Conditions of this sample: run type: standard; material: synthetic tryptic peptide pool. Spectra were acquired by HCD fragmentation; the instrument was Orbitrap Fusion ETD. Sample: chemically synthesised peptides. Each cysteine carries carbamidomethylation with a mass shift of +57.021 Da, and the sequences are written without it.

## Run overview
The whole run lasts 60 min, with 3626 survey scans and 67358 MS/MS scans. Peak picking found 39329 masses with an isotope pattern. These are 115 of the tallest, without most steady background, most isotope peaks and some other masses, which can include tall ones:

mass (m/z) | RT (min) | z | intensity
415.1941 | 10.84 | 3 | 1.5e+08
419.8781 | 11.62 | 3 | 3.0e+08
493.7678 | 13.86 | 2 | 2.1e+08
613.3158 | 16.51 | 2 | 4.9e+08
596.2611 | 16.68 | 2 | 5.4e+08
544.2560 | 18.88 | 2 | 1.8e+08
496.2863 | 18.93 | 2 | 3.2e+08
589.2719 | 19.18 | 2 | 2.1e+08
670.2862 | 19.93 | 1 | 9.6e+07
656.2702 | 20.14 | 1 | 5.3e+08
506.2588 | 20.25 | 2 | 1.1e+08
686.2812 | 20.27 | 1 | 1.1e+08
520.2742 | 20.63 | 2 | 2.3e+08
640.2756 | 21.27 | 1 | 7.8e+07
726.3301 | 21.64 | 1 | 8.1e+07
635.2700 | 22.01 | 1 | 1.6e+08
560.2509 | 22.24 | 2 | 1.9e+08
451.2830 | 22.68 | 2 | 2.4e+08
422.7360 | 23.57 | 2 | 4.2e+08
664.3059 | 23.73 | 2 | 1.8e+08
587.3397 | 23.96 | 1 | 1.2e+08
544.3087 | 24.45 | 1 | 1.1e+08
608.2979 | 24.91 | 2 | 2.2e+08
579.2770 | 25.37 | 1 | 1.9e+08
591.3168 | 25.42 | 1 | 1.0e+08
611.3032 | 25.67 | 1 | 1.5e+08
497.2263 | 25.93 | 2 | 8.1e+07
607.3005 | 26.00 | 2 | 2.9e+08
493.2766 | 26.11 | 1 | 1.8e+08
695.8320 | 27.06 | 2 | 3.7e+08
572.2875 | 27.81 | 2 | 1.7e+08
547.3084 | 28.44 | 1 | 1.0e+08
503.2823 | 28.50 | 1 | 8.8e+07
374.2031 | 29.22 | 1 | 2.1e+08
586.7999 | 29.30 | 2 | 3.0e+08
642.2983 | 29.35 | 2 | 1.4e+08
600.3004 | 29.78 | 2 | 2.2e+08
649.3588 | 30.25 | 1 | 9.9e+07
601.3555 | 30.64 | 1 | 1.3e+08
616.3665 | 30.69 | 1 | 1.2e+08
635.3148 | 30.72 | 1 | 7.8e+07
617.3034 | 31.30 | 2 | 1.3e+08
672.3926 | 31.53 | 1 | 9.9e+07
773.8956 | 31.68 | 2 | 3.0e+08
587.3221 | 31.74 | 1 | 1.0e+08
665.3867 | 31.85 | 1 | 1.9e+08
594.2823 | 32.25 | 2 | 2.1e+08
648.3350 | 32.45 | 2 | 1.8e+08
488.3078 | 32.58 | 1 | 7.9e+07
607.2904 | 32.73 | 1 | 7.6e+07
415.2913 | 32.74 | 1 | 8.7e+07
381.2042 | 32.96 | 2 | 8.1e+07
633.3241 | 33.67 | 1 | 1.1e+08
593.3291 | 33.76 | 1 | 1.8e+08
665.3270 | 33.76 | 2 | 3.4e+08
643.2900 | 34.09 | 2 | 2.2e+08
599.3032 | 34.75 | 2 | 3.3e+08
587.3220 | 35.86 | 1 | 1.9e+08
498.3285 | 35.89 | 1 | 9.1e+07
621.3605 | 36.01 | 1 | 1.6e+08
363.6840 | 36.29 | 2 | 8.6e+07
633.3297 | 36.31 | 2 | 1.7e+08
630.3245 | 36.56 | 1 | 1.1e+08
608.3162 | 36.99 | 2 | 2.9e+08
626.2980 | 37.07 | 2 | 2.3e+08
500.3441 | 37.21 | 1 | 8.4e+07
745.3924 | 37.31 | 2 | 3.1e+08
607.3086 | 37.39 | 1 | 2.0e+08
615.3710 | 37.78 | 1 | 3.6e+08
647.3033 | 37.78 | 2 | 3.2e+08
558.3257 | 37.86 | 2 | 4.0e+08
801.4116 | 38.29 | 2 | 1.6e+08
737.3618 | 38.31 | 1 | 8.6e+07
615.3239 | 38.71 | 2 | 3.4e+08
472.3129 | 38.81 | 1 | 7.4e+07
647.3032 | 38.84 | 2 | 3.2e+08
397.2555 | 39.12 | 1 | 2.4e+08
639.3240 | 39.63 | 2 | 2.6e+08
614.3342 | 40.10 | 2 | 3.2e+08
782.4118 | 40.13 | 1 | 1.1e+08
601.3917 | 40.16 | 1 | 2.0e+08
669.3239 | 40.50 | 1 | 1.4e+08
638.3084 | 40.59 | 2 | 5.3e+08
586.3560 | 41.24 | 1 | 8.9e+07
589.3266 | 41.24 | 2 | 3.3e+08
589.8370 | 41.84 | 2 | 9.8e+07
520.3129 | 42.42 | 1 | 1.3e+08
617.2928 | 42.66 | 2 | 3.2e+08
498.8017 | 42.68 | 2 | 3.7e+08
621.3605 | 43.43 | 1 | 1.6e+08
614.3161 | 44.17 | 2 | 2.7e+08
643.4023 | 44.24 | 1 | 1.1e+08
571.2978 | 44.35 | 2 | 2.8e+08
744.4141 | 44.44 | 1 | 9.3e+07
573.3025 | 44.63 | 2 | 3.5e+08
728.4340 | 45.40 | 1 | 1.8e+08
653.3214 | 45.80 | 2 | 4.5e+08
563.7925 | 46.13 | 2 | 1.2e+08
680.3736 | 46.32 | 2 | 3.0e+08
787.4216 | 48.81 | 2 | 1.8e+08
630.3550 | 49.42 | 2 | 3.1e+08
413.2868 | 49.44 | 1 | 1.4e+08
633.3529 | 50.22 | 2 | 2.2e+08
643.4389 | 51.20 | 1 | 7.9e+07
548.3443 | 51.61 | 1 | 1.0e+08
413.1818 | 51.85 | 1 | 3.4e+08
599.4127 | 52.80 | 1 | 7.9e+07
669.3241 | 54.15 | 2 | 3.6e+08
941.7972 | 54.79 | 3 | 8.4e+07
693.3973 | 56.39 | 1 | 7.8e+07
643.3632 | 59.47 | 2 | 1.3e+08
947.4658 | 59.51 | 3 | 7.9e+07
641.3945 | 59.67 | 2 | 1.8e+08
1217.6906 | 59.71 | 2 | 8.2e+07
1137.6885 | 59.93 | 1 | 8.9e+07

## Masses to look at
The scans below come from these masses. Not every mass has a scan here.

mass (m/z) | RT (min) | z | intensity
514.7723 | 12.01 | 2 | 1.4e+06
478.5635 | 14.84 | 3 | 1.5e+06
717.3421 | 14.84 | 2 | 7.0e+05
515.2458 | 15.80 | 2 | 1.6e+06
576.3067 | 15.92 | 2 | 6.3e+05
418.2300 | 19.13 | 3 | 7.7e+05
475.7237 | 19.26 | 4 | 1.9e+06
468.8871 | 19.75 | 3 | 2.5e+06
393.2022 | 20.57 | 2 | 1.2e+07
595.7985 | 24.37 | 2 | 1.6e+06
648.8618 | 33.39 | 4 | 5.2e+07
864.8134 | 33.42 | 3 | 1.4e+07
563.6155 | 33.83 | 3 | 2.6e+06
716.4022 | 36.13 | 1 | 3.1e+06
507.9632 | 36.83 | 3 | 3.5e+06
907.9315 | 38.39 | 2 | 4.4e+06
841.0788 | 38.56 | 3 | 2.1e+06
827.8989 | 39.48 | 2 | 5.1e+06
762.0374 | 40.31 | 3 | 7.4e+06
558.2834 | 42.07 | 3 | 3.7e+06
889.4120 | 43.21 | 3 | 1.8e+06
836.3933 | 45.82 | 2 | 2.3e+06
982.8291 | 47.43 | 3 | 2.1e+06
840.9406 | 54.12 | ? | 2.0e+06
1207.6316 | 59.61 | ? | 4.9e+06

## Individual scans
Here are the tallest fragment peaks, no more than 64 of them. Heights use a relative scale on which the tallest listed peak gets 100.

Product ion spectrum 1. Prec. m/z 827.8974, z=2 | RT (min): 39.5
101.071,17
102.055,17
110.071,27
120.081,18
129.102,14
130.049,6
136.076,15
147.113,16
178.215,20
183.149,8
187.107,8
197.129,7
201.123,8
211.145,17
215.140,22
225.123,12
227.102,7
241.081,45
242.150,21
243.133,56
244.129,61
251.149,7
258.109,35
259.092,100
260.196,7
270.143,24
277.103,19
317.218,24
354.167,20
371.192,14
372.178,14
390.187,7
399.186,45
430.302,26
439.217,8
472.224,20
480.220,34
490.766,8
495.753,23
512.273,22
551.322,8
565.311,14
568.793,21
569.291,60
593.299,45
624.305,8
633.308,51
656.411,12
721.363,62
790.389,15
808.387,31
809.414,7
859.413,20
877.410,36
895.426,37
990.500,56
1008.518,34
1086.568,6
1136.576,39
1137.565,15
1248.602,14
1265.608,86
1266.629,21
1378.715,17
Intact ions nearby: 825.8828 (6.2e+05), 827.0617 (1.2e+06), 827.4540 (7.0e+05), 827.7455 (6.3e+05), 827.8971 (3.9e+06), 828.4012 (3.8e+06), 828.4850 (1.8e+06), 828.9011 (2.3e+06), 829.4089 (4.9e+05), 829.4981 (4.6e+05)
Peak annotations:
259.092,y_2-H2O
1265.608,b_11
721.363,b_6
990.500,b_9-H2O
243.133,internal EL
633.308,b_11^2
593.299,b_5
1136.576,b_10
895.426,b_8
877.410,b_8-H2O
258.109,internal QE
480.220,b_4
1008.518,b_9
808.387,b_7
110.071,imm(H)
495.753,b_9-H2O^2
215.140,internal EL-CO
568.793,b_10^2
1266.629,b_11 M+1
242.150,internal LQ
277.103,y_2
102.055,imm(E)
1378.715,b_12
101.071,imm(Q)
1137.565,b_10 M+1
790.389,b_7-H2O
1248.602,b_11-NH3
371.192,internal LQE
372.178,y_3-H2O
565.311,a_5
225.123,internal EL-H2O
187.107,a_2
624.305,b_11-H2O^2
439.217,b_8-H2O^2
201.123,internal SL
390.187,y_3
251.149,internal HL
130.049,y_1-H2O
Candidates:
* DVQHLQSSLQELEE 0.99

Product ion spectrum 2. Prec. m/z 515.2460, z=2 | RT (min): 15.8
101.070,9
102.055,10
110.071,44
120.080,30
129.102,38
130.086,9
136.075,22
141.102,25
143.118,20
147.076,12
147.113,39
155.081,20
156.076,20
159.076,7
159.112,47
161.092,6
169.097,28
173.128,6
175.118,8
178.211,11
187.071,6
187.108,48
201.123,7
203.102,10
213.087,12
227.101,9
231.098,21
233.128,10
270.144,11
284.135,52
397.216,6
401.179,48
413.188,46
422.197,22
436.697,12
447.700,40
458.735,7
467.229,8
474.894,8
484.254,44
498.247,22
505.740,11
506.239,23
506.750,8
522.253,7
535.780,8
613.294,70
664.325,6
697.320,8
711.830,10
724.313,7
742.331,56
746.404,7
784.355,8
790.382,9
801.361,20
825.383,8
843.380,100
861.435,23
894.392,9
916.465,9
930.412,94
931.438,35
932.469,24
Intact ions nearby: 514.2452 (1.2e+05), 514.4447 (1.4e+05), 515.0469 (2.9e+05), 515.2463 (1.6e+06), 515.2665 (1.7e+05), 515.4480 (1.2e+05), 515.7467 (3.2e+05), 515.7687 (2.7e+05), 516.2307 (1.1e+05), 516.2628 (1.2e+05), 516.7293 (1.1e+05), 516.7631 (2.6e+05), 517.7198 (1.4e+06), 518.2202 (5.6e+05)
Peak annotations:
843.380,y_7
930.412,y_8
613.294,y_5
742.331,y_6
284.135,y_2
187.108,b_2
159.112,a_2
413.188,y_7-H2O^2
110.071,imm(H)
484.254,y_4
169.097,b_2-H2O
506.239,parent-H2O^2
422.197,y_7^2
231.098,internal TE
147.076,y_1
213.087,internal TE-H2O
270.144,b_3-H2O
102.055,imm(E)
203.102,internal TE-CO
101.070,imm(Q)
825.383,y_7-H2O
467.229,y_4-NH3
201.123,internal SL
724.313,y_6-H2O
173.128,internal SL-CO
397.216,y_3
Candidates:
* VSTEESLHQ 0.99

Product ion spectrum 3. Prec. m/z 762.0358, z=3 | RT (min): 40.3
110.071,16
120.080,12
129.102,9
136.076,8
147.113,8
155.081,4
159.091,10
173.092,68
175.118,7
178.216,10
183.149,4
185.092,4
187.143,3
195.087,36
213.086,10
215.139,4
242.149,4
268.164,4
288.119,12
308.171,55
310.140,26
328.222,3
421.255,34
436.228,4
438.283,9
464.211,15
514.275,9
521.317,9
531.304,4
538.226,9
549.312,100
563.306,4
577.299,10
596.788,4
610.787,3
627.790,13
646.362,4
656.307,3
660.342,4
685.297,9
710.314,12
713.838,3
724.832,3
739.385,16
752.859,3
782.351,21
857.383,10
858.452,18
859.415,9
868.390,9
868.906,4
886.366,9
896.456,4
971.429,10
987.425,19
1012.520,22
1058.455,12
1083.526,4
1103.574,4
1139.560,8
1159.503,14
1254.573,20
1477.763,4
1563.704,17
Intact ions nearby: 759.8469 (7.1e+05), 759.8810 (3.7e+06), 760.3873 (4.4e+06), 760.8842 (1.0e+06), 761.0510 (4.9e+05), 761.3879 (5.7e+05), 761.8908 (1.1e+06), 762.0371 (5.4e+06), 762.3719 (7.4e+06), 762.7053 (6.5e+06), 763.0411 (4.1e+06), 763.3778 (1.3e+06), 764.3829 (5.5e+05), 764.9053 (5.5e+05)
Peak annotations:
549.312,b_5
173.092,y_2
308.171,b_3
195.087,b_2
421.255,b_4
310.140,internal PPD
1012.520,b_10
1254.573,y_12-H2O
858.452,b_8
110.071,imm(H)
464.211,internal PPDPG
1159.503,y_11
627.790,y_12-H2O^2
288.119,y_3
710.314,y_7
1058.455,y_10
120.080,imm(F)
857.383,y_8
971.429,y_9
577.299,internal PPDPGL
213.086,internal PD
868.390,y_17^2
521.317,a_5
215.139,internal LT
155.081,y_2-H2O
563.306,b_11^2
531.304,b_5-H2O
268.164,internal PGL
646.362,b_6
185.092,internal PD-CO
868.906,y_17^2 M+1
242.149,internal LQ
713.838,y_14^2
187.143,internal LT-CO
656.307,y_13-H2O^2
Candidates:
* GHLLQPPDPGLTSNFGHLDDPG 0.99

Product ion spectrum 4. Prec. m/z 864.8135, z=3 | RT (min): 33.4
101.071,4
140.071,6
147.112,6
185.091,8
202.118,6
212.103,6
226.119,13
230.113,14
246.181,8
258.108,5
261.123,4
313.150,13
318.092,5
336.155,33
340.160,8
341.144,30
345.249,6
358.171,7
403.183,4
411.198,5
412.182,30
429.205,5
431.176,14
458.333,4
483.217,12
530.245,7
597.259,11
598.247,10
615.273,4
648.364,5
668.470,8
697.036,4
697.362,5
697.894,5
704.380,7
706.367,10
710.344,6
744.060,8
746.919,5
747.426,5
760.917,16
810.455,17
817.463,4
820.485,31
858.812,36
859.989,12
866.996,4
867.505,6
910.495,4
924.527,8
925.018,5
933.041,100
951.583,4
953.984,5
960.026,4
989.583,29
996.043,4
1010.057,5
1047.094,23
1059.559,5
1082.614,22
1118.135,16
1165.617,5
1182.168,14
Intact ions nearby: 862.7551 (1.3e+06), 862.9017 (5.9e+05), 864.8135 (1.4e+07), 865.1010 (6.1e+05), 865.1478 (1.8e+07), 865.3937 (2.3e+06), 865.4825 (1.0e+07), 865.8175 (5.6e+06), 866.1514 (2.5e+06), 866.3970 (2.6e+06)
Peak annotations:
933.041,y_17^2
858.812,parent-H2O^3
820.485,y_15^2
341.144,b_4-NH3
412.182,b_5-NH3
989.583,y_18^2
1047.094,y_19^2
1082.614,y_20^2
1118.135,y_21^2
1182.168,y_23^2
230.113,b_2
226.119,internal PQ
483.217,b_6-NH3
597.259,b_7-H2O
598.247,b_7-NH3
340.160,b_4-H2O
924.527,y_17-NH3^2
246.181,y_2
668.470,y_6
358.171,b_4
212.103,b_2-H2O
710.344,b_8-H2O
202.118,a_2
345.249,y_3
147.112,y_1
258.108,internal AAD
411.198,b_5-H2O
429.205,b_5
1165.617,b_23-NH3^2
925.018,y_17-NH3^2 M+1
953.984,b_19-H2O^2
458.333,y_4
951.583,y_9
101.071,a_1
615.273,b_7
Candidates:
* QTGAAADIPQPAVRHQGPEPLLVVK 0.99

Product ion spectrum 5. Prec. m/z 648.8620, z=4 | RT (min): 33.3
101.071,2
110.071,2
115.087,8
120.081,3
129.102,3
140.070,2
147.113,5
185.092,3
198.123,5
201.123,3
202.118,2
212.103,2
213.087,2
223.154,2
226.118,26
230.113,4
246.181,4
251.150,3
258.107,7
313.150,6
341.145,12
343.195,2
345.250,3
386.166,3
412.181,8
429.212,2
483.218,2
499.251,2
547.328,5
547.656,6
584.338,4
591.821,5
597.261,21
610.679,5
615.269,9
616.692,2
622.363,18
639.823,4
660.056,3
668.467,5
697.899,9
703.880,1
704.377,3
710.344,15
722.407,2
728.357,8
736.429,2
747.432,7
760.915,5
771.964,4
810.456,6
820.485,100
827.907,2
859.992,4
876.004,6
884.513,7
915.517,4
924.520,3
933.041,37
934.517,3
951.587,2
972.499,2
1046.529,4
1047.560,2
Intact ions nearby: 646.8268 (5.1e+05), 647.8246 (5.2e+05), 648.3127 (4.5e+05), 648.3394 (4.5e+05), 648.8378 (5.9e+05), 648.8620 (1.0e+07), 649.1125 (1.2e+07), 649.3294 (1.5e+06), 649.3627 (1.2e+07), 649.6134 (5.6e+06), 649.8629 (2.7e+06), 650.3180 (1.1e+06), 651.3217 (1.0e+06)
Same neutral mass as scan 4, in a different charge state and at about the same time. Recurring here: scan 4's b_7, y_1, y_2, y_3, y_6, y_9, y_15^2 and y_17^2.
Peak annotations:
820.485,y_15^2
933.041,y_17^2
226.118,internal PQ
597.261,b_7-H2O
622.363,y_17^3
710.344,b_8-H2O
341.145,b_4-NH3
615.269,b_7
412.181,b_5-NH3
728.357,b_8
884.513,y_16^2
258.107,internal AAD
547.656,y_15^3 M+1
876.004,y_16-NH3^2
547.328,y_15^3
198.123,internal PQ-CO
668.467,y_6
147.113,y_1
230.113,b_2
246.181,y_2
771.964,y_14^2
129.102,y_1-H2O
924.520,y_17-NH3^2
660.056,y_18^3
345.250,y_3
101.071,a_1
429.212,b_5
110.071,imm(H)
483.218,b_6-NH3
202.118,a_2
212.103,b_2-H2O
951.587,y_9
213.087,b_2-NH3
Candidates:
* QTGAAADIPQPAVRHQGPEPLLVVK 0.99

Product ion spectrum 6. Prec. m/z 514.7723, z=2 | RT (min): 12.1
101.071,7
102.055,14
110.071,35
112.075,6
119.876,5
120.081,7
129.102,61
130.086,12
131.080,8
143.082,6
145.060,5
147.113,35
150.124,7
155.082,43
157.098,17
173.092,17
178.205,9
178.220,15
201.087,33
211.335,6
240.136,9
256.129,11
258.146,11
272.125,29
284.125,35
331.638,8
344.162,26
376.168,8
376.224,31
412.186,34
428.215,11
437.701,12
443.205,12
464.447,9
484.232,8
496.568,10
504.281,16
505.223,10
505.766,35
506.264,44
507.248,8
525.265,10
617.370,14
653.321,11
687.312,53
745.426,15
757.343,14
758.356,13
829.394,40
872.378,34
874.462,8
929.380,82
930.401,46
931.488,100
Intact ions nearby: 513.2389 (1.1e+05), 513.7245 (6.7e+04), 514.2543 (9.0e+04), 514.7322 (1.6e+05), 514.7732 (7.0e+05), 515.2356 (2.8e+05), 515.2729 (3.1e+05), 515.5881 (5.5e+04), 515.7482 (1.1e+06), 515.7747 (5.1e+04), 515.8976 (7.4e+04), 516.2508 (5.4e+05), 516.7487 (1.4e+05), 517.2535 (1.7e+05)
Peak annotations:
931.488,y_8
129.102,y_1-H2O
506.264,parent-NH3^2
155.082,b_2
284.125,b_3
505.766,parent-H2O^2
147.113,y_1
412.186,b_4
376.224,y_3
504.281,y_4
745.426,y_6
102.055,imm(E)
617.370,y_5
130.086,y_1-NH3
258.146,y_2-NH3
653.321,b_6
256.129,a_3
428.215,internal GEQL
525.265,b_5
874.462,y_7
507.248,b_5-H2O
101.071,imm(Q)
Candidates:
* PGEQLQTQK 0.99

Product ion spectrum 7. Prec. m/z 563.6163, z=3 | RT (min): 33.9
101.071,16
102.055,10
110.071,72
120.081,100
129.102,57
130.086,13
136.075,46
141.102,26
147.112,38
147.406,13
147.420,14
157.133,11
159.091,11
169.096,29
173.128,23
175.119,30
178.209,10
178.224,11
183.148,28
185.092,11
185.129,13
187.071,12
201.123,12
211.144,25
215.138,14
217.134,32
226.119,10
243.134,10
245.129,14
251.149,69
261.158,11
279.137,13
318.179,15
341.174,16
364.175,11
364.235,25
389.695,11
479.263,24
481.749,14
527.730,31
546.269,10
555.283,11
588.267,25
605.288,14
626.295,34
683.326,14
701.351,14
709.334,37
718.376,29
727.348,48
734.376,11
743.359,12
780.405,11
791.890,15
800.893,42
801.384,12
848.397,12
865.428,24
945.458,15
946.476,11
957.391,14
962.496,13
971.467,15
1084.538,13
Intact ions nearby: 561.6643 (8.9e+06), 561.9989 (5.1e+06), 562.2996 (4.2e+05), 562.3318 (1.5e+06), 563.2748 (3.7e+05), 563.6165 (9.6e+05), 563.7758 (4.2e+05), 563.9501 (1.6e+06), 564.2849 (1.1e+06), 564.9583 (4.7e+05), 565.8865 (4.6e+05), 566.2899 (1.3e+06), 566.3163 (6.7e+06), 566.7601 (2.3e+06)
Peak annotations:
120.081,imm(F)
110.071,imm(H)
251.149,b_2
727.348,b_6
709.334,b_6-H2O
626.295,b_5
217.134,internal PF-CO
718.376,y_7
588.267,y_6-NH3
364.235,b_3
479.263,b_4
865.428,y_8
791.890,b_14-NH3^2
971.467,b_8
945.458,y_9-NH3
605.288,y_6
245.129,internal PF
481.749,y_9^2
701.351,y_7-NH3
1084.538,b_9
962.496,y_9
848.397,y_8-NH3
187.071,y_2-NH3
743.359,b_13^2
261.158,internal FL
364.175,b_6^2
946.476,y_9-NH3 M+1
734.376,b_13-H2O^2
102.055,imm(E)
Candidates:
* LHIDM[+15.9949]TPFLKESGNA 0.99

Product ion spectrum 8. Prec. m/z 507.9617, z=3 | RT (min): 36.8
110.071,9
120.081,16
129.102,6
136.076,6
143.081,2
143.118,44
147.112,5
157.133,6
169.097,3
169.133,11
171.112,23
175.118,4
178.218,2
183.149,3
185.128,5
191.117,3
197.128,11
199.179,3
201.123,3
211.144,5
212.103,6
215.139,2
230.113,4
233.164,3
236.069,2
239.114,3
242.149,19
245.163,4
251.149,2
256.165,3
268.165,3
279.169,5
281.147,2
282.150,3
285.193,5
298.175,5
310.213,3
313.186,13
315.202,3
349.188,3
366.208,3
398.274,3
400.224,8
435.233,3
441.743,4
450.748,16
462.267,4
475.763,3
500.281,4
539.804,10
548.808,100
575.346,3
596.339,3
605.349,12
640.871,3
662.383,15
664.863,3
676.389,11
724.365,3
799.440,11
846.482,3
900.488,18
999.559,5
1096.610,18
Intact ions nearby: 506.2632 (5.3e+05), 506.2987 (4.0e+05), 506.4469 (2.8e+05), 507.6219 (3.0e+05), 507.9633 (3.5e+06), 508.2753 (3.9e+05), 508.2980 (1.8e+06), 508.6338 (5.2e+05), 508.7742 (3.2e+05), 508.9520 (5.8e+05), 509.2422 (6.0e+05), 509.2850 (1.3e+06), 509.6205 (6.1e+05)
Peak annotations:
548.808,y_10^2
143.118,a_2
171.112,b_2
242.149,b_3
900.488,y_8
1096.610,y_10
450.748,y_8^2
662.383,y_6
313.186,b_4
605.349,y_11^2
197.128,internal PV
676.389,y_13^2
169.133,internal PV-CO
799.440,y_7
539.804,y_10-H2O^2
110.071,imm(H)
400.224,y_7^2
157.133,internal LA-CO
211.144,internal IP
185.128,internal LA
999.559,y_9
298.175,internal PVT
285.193,a_4
500.281,y_9^2
441.743,y_8-H2O^2
462.267,y_4
175.118,y_1
183.149,internal IP-CO
640.871,y_12^2
256.165,internal LAA
596.339,y_11-H2O^2
575.346,y_5
201.123,internal VT
239.114,internal TH
435.233,internal PVTH
310.213,internal IPV
143.081,internal AA
Candidates:
* GLAAIPVTHSLSLSR 0.99

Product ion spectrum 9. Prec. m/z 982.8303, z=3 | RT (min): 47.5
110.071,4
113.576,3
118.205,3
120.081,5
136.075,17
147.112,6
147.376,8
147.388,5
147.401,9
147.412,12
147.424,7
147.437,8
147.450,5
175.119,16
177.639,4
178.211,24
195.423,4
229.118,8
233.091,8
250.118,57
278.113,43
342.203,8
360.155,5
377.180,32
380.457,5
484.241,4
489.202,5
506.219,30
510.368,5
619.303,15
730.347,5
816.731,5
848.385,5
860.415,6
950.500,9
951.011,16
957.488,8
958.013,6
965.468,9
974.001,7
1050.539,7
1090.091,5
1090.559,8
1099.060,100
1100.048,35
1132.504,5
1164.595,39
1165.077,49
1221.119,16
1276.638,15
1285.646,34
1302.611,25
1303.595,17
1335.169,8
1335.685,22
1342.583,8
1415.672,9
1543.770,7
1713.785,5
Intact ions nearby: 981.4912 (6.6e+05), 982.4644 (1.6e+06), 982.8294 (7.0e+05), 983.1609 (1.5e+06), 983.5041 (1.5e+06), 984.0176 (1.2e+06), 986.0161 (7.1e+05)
Peak annotations:
1099.060,y_19^2
250.118,a_2
278.113,b_2
1164.595,y_20^2
1285.646,y_22^2
377.180,b_3
506.219,b_4
1302.611,y_10
1335.685,y_23^2 M+1
136.075,imm(Y)
1303.595,y_10 M+1
175.119,y_1
1221.119,y_21^2
619.303,b_5
1276.638,y_22-H2O^2
1415.672,y_11
957.488,y_16^2
229.118,internal VE
1090.559,y_19-NH3^2
1335.169,y_23^2
342.203,internal VEI
1050.539,y_18^2
1543.770,y_12
360.155,b_3-NH3
120.081,imm(F)
1132.504,y_8
489.202,b_4-NH3
484.241,internal PSVAE
110.071,imm(H)
Candidates:
* NYVEIMPSVAEGIKIGIQECQHQFR 0.90

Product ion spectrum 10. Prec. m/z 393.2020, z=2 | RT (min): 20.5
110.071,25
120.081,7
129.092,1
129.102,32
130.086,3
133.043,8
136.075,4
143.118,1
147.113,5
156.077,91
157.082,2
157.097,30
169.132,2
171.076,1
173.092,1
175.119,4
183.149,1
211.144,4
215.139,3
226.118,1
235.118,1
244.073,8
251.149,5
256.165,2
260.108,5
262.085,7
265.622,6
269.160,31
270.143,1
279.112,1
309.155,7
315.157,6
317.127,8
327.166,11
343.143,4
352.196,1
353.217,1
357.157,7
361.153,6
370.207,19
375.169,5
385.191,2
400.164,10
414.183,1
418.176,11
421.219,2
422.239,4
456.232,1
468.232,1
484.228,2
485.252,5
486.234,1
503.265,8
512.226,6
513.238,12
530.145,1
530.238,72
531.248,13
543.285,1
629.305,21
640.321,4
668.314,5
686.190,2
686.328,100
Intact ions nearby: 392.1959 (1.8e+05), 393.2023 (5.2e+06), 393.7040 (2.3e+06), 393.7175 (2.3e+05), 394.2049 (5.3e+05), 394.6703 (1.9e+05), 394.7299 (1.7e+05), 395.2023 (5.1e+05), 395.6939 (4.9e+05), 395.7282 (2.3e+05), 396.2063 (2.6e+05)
Peak annotations:
686.328,y_6
156.077,y_1
530.238,y_4
129.102,a_2
269.160,y_2
157.097,b_2
110.071,imm(H)
629.305,y_5
370.207,y_3
531.248,y_4 M+1
418.176,internal GVCT
244.073,internal CT-H2O
317.127,internal GVC
133.043,imm(C(cam))
357.157,internal CTL-H2O
262.085,internal CT
315.157,y_5^2
361.153,internal VCT
512.226,y_4-H2O
265.622,y_4^2
260.108,internal VC
251.149,y_2-H2O
668.314,y_6-H2O
375.169,internal CTL
343.143,internal VCT-H2O
215.139,internal TL
157.082,y_1 M+1
256.165,b_3
352.196,y_3-H2O
Candidates:
* VGVCTLH 0.99

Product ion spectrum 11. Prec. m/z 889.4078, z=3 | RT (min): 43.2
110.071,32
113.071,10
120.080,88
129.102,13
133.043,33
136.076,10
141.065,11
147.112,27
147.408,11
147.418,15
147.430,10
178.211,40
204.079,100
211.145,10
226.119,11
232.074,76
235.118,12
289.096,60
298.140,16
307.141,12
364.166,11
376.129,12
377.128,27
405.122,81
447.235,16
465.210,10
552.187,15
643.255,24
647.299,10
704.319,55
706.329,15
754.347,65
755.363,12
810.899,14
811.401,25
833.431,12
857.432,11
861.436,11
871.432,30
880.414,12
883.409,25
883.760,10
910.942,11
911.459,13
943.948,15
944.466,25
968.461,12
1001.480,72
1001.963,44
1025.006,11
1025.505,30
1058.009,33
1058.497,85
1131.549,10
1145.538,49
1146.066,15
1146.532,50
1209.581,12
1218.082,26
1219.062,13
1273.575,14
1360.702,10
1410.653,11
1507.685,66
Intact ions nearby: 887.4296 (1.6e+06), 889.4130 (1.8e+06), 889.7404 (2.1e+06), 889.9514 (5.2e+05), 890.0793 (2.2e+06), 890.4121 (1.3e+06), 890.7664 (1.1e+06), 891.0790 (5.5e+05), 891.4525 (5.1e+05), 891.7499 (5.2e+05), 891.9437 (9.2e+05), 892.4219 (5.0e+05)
Peak annotations:
204.079,a_2
1058.497,y_9
232.074,b_2
1001.480,b_20-H2O^2
1507.685,y_13
754.347,y_13^2
289.096,b_3
704.319,y_6
1146.532,y_10 M+1
1145.538,y_10
1001.963,b_20-NH3^2
133.043,a_1
110.071,imm(H)
147.112,y_1
1218.082,y_23^2
883.409,parent-H2O^3
811.401,y_14^2 M+1
1146.066,y_21^2
1273.575,y_11
810.899,y_14^2
129.102,y_1-H2O
911.459,y_16^2 M+1
235.118,internal PH
1209.581,y_23-NH3^2
376.129,b_4
307.141,y_2
968.461,y_17^2
880.414,b_18-NH3^2
910.942,y_16^2
1410.653,y_12
1025.006,y_18^2
364.166,y_3
211.145,internal LP
647.299,y_5
Candidates:
* CAGSGGQLDSILPHQSPAWGPWGCK 0.90

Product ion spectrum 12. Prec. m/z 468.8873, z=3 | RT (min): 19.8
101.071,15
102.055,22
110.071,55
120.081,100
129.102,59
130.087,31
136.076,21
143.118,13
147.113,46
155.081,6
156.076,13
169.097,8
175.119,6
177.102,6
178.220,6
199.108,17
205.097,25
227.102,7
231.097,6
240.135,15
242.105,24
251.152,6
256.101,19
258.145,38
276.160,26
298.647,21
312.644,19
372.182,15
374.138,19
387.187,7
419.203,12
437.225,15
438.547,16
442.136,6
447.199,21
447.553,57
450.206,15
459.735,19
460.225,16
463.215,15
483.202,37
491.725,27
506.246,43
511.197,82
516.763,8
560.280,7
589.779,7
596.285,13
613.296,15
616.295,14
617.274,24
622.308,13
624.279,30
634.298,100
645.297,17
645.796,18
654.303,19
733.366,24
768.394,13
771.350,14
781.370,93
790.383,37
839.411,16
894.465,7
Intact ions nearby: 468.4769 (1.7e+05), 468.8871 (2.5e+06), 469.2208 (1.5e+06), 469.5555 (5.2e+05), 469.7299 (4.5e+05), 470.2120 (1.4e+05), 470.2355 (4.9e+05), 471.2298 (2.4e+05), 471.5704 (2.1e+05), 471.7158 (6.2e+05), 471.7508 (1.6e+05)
Peak annotations:
120.081,imm(F)
634.298,y_5
781.370,y_6
511.197,b_4
129.102,y_1-H2O
447.553,parent-CH4SO^3
110.071,imm(H)
147.113,y_1
506.246,y_4
258.145,y_2-H2O
483.202,a_4
130.087,y_1-NH3
624.279,b_5
491.725,b_8-H2O^2
276.160,y_2
617.274,y_5-NH3
102.055,imm(E)
447.199,b_4-CH4SO
374.138,b_3
654.303,y_10^2
256.101,b_4^2
312.644,b_5^2
645.796,y_10-NH3^2
199.108,a_2
645.297,y_10-H2O^2
463.215,parent-NH3^3
450.206,b_7^2
101.071,imm(Q)
616.295,y_5-H2O
771.350,b_6
622.308,y_10-CH4SO^2
596.285,a_5
387.187,y_3-H2O
589.779,y_9^2
227.102,b_2
560.280,b_5-CH4SO
894.465,y_7
251.152,internal HI
231.097,internal TE
Candidates:
* PEM[+15.9949]HIFQTEEK 0.99

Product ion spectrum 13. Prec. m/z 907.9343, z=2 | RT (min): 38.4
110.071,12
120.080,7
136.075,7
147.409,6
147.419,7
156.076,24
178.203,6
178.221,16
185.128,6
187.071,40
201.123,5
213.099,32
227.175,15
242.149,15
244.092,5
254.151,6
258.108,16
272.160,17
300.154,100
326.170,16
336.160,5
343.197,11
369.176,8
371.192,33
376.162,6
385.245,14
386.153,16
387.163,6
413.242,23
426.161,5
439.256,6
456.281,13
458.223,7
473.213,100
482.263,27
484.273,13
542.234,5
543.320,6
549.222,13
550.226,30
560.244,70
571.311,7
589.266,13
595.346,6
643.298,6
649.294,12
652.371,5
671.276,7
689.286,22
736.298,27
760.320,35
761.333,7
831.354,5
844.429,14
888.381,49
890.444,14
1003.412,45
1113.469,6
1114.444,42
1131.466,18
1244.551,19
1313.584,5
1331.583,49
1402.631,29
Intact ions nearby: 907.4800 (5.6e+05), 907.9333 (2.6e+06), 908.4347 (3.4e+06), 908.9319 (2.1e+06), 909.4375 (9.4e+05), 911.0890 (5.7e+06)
Peak annotations:
300.154,b_3
473.213,y_4
560.244,y_5
888.381,y_9
1331.583,y_13
1003.412,y_10
1114.444,y_11-NH3
187.071,b_2
760.320,y_7
213.099,y_2
1402.631,y_14
156.076,y_1
413.242,b_4
689.286,y_6
1244.551,y_12
1131.466,y_11
272.160,a_3
227.175,internal IL
242.149,internal LQ
385.245,a_4
484.273,b_5
456.281,a_5
110.071,imm(H)
761.333,y_7 M+1
571.311,b_6
671.276,y_6-H2O
136.075,imm(Y)
185.128,internal LA
543.320,a_6
376.162,y_3
1113.469,y_11-H2O
831.354,y_8
1313.584,y_13-H2O
244.092,internal QD
201.123,internal SL
542.234,y_5-H2O
Candidates:
* GEILASLQDGAAESPYGH 0.99

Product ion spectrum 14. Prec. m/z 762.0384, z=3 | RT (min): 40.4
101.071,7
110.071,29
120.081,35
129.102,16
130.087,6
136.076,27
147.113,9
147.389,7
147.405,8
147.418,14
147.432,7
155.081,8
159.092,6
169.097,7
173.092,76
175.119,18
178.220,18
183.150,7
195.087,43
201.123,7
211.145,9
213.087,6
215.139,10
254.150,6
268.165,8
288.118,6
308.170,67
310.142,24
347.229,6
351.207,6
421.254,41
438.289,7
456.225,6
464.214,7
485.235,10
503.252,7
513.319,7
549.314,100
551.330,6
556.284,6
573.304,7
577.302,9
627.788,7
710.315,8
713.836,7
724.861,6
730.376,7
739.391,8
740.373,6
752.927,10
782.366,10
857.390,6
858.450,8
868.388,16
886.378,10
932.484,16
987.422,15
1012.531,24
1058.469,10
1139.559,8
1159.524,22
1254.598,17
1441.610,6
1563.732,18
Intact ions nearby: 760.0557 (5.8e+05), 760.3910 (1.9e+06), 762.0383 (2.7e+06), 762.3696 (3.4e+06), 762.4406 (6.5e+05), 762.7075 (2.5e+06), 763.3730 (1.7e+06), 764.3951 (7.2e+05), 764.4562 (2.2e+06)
The same precursor as scan 3 and at about the same time. The peaks in common include scan 3's y_2, y_3, y_7, y_8, y_10, y_11, y_14^2 and y_17^2.
Peak annotations:
549.314,b_5
173.092,y_2
308.170,b_3
195.087,b_2
421.254,b_4
120.081,imm(F)
110.071,imm(H)
310.142,internal PPD
1012.531,b_10
1159.524,y_11
1254.598,y_12-H2O
868.388,y_17^2
932.484,b_18-H2O^2
215.139,internal LT
1058.469,y_10
577.302,internal PPDPGL
155.081,y_2-H2O
268.165,internal PGL
710.315,y_7
858.450,b_8
713.836,y_14^2
101.071,imm(Q)
464.214,internal PPDPG
627.788,y_12-H2O^2
288.118,y_3
213.087,internal PD
857.390,y_8
Candidates:
* GHLLQPPDPGLTSNFGHLDDPG 0.99

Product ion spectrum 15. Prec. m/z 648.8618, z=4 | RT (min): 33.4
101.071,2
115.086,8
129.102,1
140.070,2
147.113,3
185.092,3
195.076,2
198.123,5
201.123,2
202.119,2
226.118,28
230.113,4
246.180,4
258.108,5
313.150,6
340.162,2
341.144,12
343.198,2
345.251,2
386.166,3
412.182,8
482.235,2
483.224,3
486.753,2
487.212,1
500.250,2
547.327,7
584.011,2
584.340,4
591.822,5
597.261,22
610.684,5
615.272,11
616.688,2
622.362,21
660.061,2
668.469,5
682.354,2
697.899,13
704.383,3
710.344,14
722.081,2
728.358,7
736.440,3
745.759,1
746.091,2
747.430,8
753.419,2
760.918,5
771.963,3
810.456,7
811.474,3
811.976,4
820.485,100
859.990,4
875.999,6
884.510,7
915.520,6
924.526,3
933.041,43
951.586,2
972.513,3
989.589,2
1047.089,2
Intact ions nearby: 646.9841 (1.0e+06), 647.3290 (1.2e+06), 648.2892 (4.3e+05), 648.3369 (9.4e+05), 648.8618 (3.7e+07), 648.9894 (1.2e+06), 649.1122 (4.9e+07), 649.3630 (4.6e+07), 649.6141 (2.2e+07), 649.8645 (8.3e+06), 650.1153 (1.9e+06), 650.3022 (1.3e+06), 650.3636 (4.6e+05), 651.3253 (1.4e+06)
The same neutral mass as scan 4, at another charge and at about the same time. The peaks in common include scan 4's y_2, y_3, y_6, y_9, y_15^2, y_17^2, y_18^2 and y_19^2.
Peak annotations:
820.485,y_15^2
933.041,y_17^2
226.118,internal PQ
597.261,b_7-H2O
622.362,y_17^3
710.344,b_8-H2O
341.144,b_4-NH3
615.272,b_7
412.182,b_5-NH3
547.327,y_15^3
884.510,y_16^2
728.358,b_8
875.999,y_16-NH3^2
198.123,internal PQ-CO
258.108,internal AAD
668.469,y_6
246.180,y_2
811.976,y_15-NH3^2
230.113,b_2
924.526,y_17-NH3^2
811.474,y_15-H2O^2
736.440,y_13^2
147.113,y_1
771.963,y_14^2
483.224,b_6-NH3
345.251,y_3
951.586,y_9
101.071,a_1
500.250,b_6
660.061,y_18^3
482.235,b_6-H2O
340.162,b_4-H2O
1047.089,y_19^2
746.091,y_21^3 M+1
202.119,a_2
989.589,y_18^2
722.081,y_20^3
745.759,y_21^3
129.102,y_1-H2O
Candidates:
* QTGAAADIPQPAVRHQGPEPLLVVK 0.99

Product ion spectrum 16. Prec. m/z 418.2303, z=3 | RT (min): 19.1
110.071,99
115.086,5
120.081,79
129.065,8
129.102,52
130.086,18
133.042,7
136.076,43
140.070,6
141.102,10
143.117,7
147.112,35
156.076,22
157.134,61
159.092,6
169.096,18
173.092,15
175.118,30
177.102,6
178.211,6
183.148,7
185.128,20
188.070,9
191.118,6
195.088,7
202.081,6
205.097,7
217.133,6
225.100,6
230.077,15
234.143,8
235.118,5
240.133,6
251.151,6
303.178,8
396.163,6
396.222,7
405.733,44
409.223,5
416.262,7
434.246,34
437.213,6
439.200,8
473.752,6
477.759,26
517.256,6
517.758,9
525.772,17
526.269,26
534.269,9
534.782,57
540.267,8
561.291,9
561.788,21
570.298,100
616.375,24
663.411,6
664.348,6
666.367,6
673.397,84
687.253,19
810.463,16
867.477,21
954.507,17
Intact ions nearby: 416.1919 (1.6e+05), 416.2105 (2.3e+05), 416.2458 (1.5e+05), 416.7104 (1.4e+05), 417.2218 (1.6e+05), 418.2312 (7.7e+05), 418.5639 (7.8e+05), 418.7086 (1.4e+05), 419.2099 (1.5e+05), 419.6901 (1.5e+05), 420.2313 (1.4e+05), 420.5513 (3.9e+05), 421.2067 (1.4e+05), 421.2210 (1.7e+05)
Peak annotations:
570.298,y_11^2
110.071,imm(H)
673.397,y_6
157.134,a_2
534.782,y_10^2
405.733,y_7^2
434.246,y_8^2
175.118,y_1
477.759,y_9^2
526.269,y_10-NH3^2
616.375,y_5
867.477,y_8
561.788,y_11-NH3^2
185.128,b_2
954.507,y_9
525.772,y_10-H2O^2
810.463,y_7
561.291,y_11-H2O^2
303.178,y_2
416.262,y_3
195.088,internal GH
396.163,internal NSGH
202.081,internal NS
Candidates:
* LANSGHGSLLQR 0.99

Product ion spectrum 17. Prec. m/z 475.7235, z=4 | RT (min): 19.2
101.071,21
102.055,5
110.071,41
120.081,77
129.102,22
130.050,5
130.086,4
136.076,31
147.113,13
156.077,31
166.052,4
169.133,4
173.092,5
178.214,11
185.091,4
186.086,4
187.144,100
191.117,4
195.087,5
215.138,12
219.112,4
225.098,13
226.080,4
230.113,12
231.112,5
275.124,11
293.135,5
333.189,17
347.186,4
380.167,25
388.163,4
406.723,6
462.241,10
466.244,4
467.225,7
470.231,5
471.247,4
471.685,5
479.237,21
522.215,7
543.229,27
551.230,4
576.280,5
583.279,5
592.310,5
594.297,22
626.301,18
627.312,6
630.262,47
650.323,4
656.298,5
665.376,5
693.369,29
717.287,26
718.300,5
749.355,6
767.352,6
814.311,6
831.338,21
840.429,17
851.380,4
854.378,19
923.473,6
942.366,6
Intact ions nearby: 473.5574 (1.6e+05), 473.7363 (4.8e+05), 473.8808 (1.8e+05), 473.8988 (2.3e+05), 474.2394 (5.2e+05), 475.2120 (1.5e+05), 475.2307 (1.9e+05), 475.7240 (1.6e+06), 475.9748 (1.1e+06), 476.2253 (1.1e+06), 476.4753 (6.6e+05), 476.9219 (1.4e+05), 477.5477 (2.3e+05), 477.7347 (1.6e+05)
Peak annotations:
187.144,a_2
120.081,imm(F)
630.262,y_5
110.071,imm(H)
136.076,imm(Y)
156.077,y_1
693.369,b_7
543.229,y_4
717.287,y_6
380.167,y_3
594.297,b_6
831.338,y_7
101.071,imm(Q)
840.429,b_8
225.098,internal SH
230.113,internal TQ
215.138,b_2
275.124,y_2-H2O
462.241,b_9-H2O^2
522.215,y_9-NH3^2
942.366,y_8-NH3
923.473,b_9-H2O
627.312,b_12-NH3^2
814.311,y_7-NH3
195.087,internal GH
471.685,y_8-NH3^2
718.300,y_6 M+1
583.279,b_11-H2O^2
665.376,a_7
293.135,y_2
576.280,b_6-H2O
388.163,internal YSH
471.247,b_9^2
466.244,b_5
186.086,internal GQ
347.186,b_7^2
Candidates:
* TIGHGQVFTQNSSYSHH 0.99

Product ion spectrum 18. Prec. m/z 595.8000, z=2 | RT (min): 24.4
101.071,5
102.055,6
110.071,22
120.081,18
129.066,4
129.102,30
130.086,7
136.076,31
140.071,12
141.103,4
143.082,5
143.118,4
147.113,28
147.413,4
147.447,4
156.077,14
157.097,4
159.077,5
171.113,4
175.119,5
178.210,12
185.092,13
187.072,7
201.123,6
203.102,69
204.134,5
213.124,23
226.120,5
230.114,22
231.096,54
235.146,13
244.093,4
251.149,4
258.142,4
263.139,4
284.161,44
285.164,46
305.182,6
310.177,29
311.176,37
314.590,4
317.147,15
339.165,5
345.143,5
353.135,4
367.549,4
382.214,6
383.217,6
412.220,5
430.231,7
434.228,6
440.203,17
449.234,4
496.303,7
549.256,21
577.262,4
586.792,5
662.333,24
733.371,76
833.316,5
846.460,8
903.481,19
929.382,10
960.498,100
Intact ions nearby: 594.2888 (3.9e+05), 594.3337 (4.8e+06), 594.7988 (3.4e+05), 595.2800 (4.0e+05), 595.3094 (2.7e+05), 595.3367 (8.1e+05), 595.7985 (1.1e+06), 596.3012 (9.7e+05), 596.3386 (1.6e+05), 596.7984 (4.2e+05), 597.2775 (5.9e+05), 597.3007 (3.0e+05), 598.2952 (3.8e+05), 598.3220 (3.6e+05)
Peak annotations:
960.498,y_10
733.371,y_7
203.102,a_2
231.096,b_2
129.102,y_1-H2O
147.113,y_1
662.333,y_6
549.256,y_5
903.481,y_9
317.147,a_4
846.460,y_8
130.086,y_1-NH3
187.072,internal EG
434.228,y_4
102.055,imm(E)
305.182,y_3
159.077,internal TG
204.134,y_2
586.792,parent-H2O^2
345.143,b_4
244.093,internal EGG
143.118,internal GI-CO
171.113,internal GI
Candidates:
* TEGGIALDETGK 0.99

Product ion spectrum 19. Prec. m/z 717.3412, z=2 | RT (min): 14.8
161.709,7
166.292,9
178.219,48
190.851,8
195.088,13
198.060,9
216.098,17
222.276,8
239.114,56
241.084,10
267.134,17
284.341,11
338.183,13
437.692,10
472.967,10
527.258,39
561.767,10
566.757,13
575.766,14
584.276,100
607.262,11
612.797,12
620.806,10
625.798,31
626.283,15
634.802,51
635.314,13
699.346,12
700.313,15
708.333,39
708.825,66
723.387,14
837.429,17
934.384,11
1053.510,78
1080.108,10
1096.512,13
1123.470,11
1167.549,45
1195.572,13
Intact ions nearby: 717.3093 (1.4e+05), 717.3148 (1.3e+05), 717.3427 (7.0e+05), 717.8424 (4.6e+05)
Peak annotations:
584.276,b_10^2
1053.510,b_9
708.825,parent-NH3^2
239.114,b_2
634.802,b_11^2
1167.549,b_10
708.333,parent-H2O^2
527.258,b_9^2
625.798,b_11-H2O^2
837.429,b_7
267.134,y_2
216.098,internal NT
626.283,b_11-NH3^2
575.766,b_10-NH3^2
723.387,b_6
338.183,b_3
1096.512,y_9
635.314,b_11^2 M+1
1195.572,y_10
Candidates:
* THVRTQNSENTF 0.99

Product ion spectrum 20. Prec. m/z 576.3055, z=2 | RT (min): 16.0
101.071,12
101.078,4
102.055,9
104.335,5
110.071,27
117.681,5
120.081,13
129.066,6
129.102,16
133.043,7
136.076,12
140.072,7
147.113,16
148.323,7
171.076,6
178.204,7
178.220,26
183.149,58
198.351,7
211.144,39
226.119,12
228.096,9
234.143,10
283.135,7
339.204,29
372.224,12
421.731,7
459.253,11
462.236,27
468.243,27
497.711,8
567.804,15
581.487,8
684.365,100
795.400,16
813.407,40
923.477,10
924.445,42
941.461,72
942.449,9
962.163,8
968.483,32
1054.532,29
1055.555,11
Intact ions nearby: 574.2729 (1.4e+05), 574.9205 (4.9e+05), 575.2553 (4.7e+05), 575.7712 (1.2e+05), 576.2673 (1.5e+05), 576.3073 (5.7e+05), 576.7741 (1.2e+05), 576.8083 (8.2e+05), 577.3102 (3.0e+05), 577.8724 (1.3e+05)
Peak annotations:
684.365,y_6
941.461,y_8
183.149,a_2
924.445,y_8-NH3
813.407,y_7
211.144,b_2
339.204,b_3
462.236,y_8-H2O^2
468.243,b_4
795.400,y_7-H2O
147.113,y_1
129.102,y_1-H2O
101.071,imm(Q)
372.224,y_3
226.119,internal PQ
459.253,y_4
942.449,y_8 M+1
102.055,imm(E)
Candidates:
* PLQEPQSPQK 0.99

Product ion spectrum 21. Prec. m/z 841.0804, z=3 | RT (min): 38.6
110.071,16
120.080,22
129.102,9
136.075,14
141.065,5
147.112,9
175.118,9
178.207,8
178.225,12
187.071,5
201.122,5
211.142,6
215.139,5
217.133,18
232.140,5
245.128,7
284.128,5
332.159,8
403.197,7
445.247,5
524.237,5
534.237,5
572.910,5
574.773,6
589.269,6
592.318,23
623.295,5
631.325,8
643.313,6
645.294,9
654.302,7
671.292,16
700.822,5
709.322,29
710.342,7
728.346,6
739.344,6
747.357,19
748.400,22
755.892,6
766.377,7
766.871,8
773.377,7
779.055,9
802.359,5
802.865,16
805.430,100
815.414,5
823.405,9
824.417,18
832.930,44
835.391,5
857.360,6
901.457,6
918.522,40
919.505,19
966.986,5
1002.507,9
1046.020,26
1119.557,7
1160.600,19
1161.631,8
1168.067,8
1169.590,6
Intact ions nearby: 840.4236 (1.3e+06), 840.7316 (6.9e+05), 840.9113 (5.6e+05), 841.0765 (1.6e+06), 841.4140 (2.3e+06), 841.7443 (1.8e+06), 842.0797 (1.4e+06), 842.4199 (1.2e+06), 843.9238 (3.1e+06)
Peak annotations:
805.430,y_8
832.930,y_17^2
918.522,y_9
1046.020,y_21^2
592.318,y_5
748.400,y_7
120.080,imm(F)
1160.600,y_11
217.133,internal PF-CO
824.417,y_17-NH3^2
110.071,imm(H)
671.292,internal PFSAMH
779.055,y_23^3
1002.507,y_20^2
175.118,y_1
332.159,internal PFS
1168.067,y_23^2
1119.557,y_22^2
245.128,internal PF
403.197,internal PFSA
857.360,b_8
901.457,y_18^2
589.269,b_6
755.892,y_15^2
835.391,parent-NH3^3
802.359,b_16^2
966.986,y_19^2
445.247,y_4
534.237,internal PFSAM
187.071,b_2
284.128,b_3
232.140,y_2
Candidates:
* ADPFSAMHPGHGGVNQLGGVFVNGR 0.99

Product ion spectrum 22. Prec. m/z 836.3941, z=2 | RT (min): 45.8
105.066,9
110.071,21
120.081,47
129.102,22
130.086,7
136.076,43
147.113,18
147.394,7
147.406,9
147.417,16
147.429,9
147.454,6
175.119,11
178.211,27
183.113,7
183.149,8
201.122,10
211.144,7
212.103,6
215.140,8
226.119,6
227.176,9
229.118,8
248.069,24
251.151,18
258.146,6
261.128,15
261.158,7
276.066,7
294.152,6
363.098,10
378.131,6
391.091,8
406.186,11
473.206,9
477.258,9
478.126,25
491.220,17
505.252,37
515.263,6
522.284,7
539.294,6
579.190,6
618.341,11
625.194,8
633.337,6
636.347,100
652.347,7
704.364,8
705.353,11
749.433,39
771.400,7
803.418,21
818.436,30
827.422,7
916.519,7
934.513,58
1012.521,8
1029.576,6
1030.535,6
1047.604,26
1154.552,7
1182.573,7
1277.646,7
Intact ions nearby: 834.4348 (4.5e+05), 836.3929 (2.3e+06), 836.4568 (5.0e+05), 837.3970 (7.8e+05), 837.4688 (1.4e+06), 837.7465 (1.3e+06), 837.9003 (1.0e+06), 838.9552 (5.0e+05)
Peak annotations:
636.347,y_6
934.513,y_9
120.081,imm(F)
749.433,y_7
505.252,internal PNGHV
1047.604,y_10
478.126,b_4
248.069,b_2
110.071,imm(H)
491.220,internal DDFL
406.186,internal PNGH
363.098,b_3
183.149,internal LP-CO
625.194,b_5
391.091,internal CDD
211.144,internal LP
261.158,internal FL
276.066,internal CD
212.103,internal PN
539.294,y_5
378.131,internal DDF
294.152,internal GHV
Candidates:
* SCDDFLGQLPNGHVL 0.99

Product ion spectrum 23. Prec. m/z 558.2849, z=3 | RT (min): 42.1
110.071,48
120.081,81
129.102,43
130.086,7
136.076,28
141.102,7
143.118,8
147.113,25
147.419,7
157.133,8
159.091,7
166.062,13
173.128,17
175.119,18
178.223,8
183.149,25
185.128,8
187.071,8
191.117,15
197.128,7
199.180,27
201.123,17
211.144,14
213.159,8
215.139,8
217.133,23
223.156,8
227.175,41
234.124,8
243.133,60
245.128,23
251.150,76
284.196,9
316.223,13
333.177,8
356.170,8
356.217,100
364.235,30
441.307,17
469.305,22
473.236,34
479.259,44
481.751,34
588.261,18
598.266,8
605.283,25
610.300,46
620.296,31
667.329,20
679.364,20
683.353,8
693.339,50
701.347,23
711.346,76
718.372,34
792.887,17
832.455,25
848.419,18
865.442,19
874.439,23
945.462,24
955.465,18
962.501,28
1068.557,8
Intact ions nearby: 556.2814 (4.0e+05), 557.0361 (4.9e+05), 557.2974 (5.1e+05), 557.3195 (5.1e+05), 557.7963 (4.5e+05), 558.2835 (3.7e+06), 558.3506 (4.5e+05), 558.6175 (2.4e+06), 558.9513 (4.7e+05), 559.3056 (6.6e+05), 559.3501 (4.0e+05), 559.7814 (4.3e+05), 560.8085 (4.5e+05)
Compared with scan 7, this peptide measures about 15.99 Da lighter. The peaks in common include that scan's b_2, b_3, b_4, y_6, y_7, y_8, y_9 and y_9^2. Shifted by that mass: scan 7's b_5 to 610.300, b_6 to 711.346, b_8 to 955.465, b_9 to 1068.557.
Peak annotations:
120.081,imm(F)
251.150,b_2
711.346,b_6
693.339,b_6-H2O
110.071,imm(H)
610.300,b_5
479.259,b_4
473.236,y_9-NH3^2
718.372,y_7
481.751,y_9^2
364.235,b_3
962.501,y_9
605.283,y_6
945.462,y_9-NH3
245.128,internal PF
217.133,internal PF-CO
701.347,y_7-NH3
865.442,y_8
955.465,b_8
588.261,y_6-NH3
848.419,y_8-NH3
1068.557,b_9
223.156,a_2
187.071,y_2-NH3
683.353,a_6
Candidates:
* LHIDMTPFLKESGNA 0.99

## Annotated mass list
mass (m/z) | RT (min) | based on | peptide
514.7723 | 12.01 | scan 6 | PGEQLQTQK
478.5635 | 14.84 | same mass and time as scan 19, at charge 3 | THVRTQNSENTF
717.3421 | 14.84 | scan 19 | THVRTQNSENTF
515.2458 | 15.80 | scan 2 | VSTEESLHQ
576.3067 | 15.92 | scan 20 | PLQEPQSPQK
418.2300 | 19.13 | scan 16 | LANSGHGSLLQR
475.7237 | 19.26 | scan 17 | TIGHGQVFTQNSSYSHH
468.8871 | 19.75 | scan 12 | PEM[+15.9949]HIFQTEEK
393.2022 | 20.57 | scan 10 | VGVCTLH
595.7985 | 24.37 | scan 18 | TEGGIALDETGK
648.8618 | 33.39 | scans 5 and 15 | QTGAAADIPQPAVRHQGPEPLLVVK
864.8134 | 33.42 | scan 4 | QTGAAADIPQPAVRHQGPEPLLVVK
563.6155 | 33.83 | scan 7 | LHIDM[+15.9949]TPFLKESGNA
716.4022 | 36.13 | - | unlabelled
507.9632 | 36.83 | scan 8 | GLAAIPVTHSLSLSR
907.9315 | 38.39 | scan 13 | GEILASLQDGAAESPYGH
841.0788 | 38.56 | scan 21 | ADPFSAMHPGHGGVNQLGGVFVNGR
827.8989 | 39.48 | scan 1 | DVQHLQSSLQELEE
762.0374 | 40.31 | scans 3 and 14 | GHLLQPPDPGLTSNFGHLDDPG
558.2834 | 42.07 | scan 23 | LHIDMTPFLKESGNA
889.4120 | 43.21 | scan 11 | CAGSGGQLDSILPHQSPAWGPWGCK
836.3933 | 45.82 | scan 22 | SCDDFLGQLPNGHVL
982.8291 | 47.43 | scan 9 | NYVEIMPSVAEGIKIGIQECQHQFR
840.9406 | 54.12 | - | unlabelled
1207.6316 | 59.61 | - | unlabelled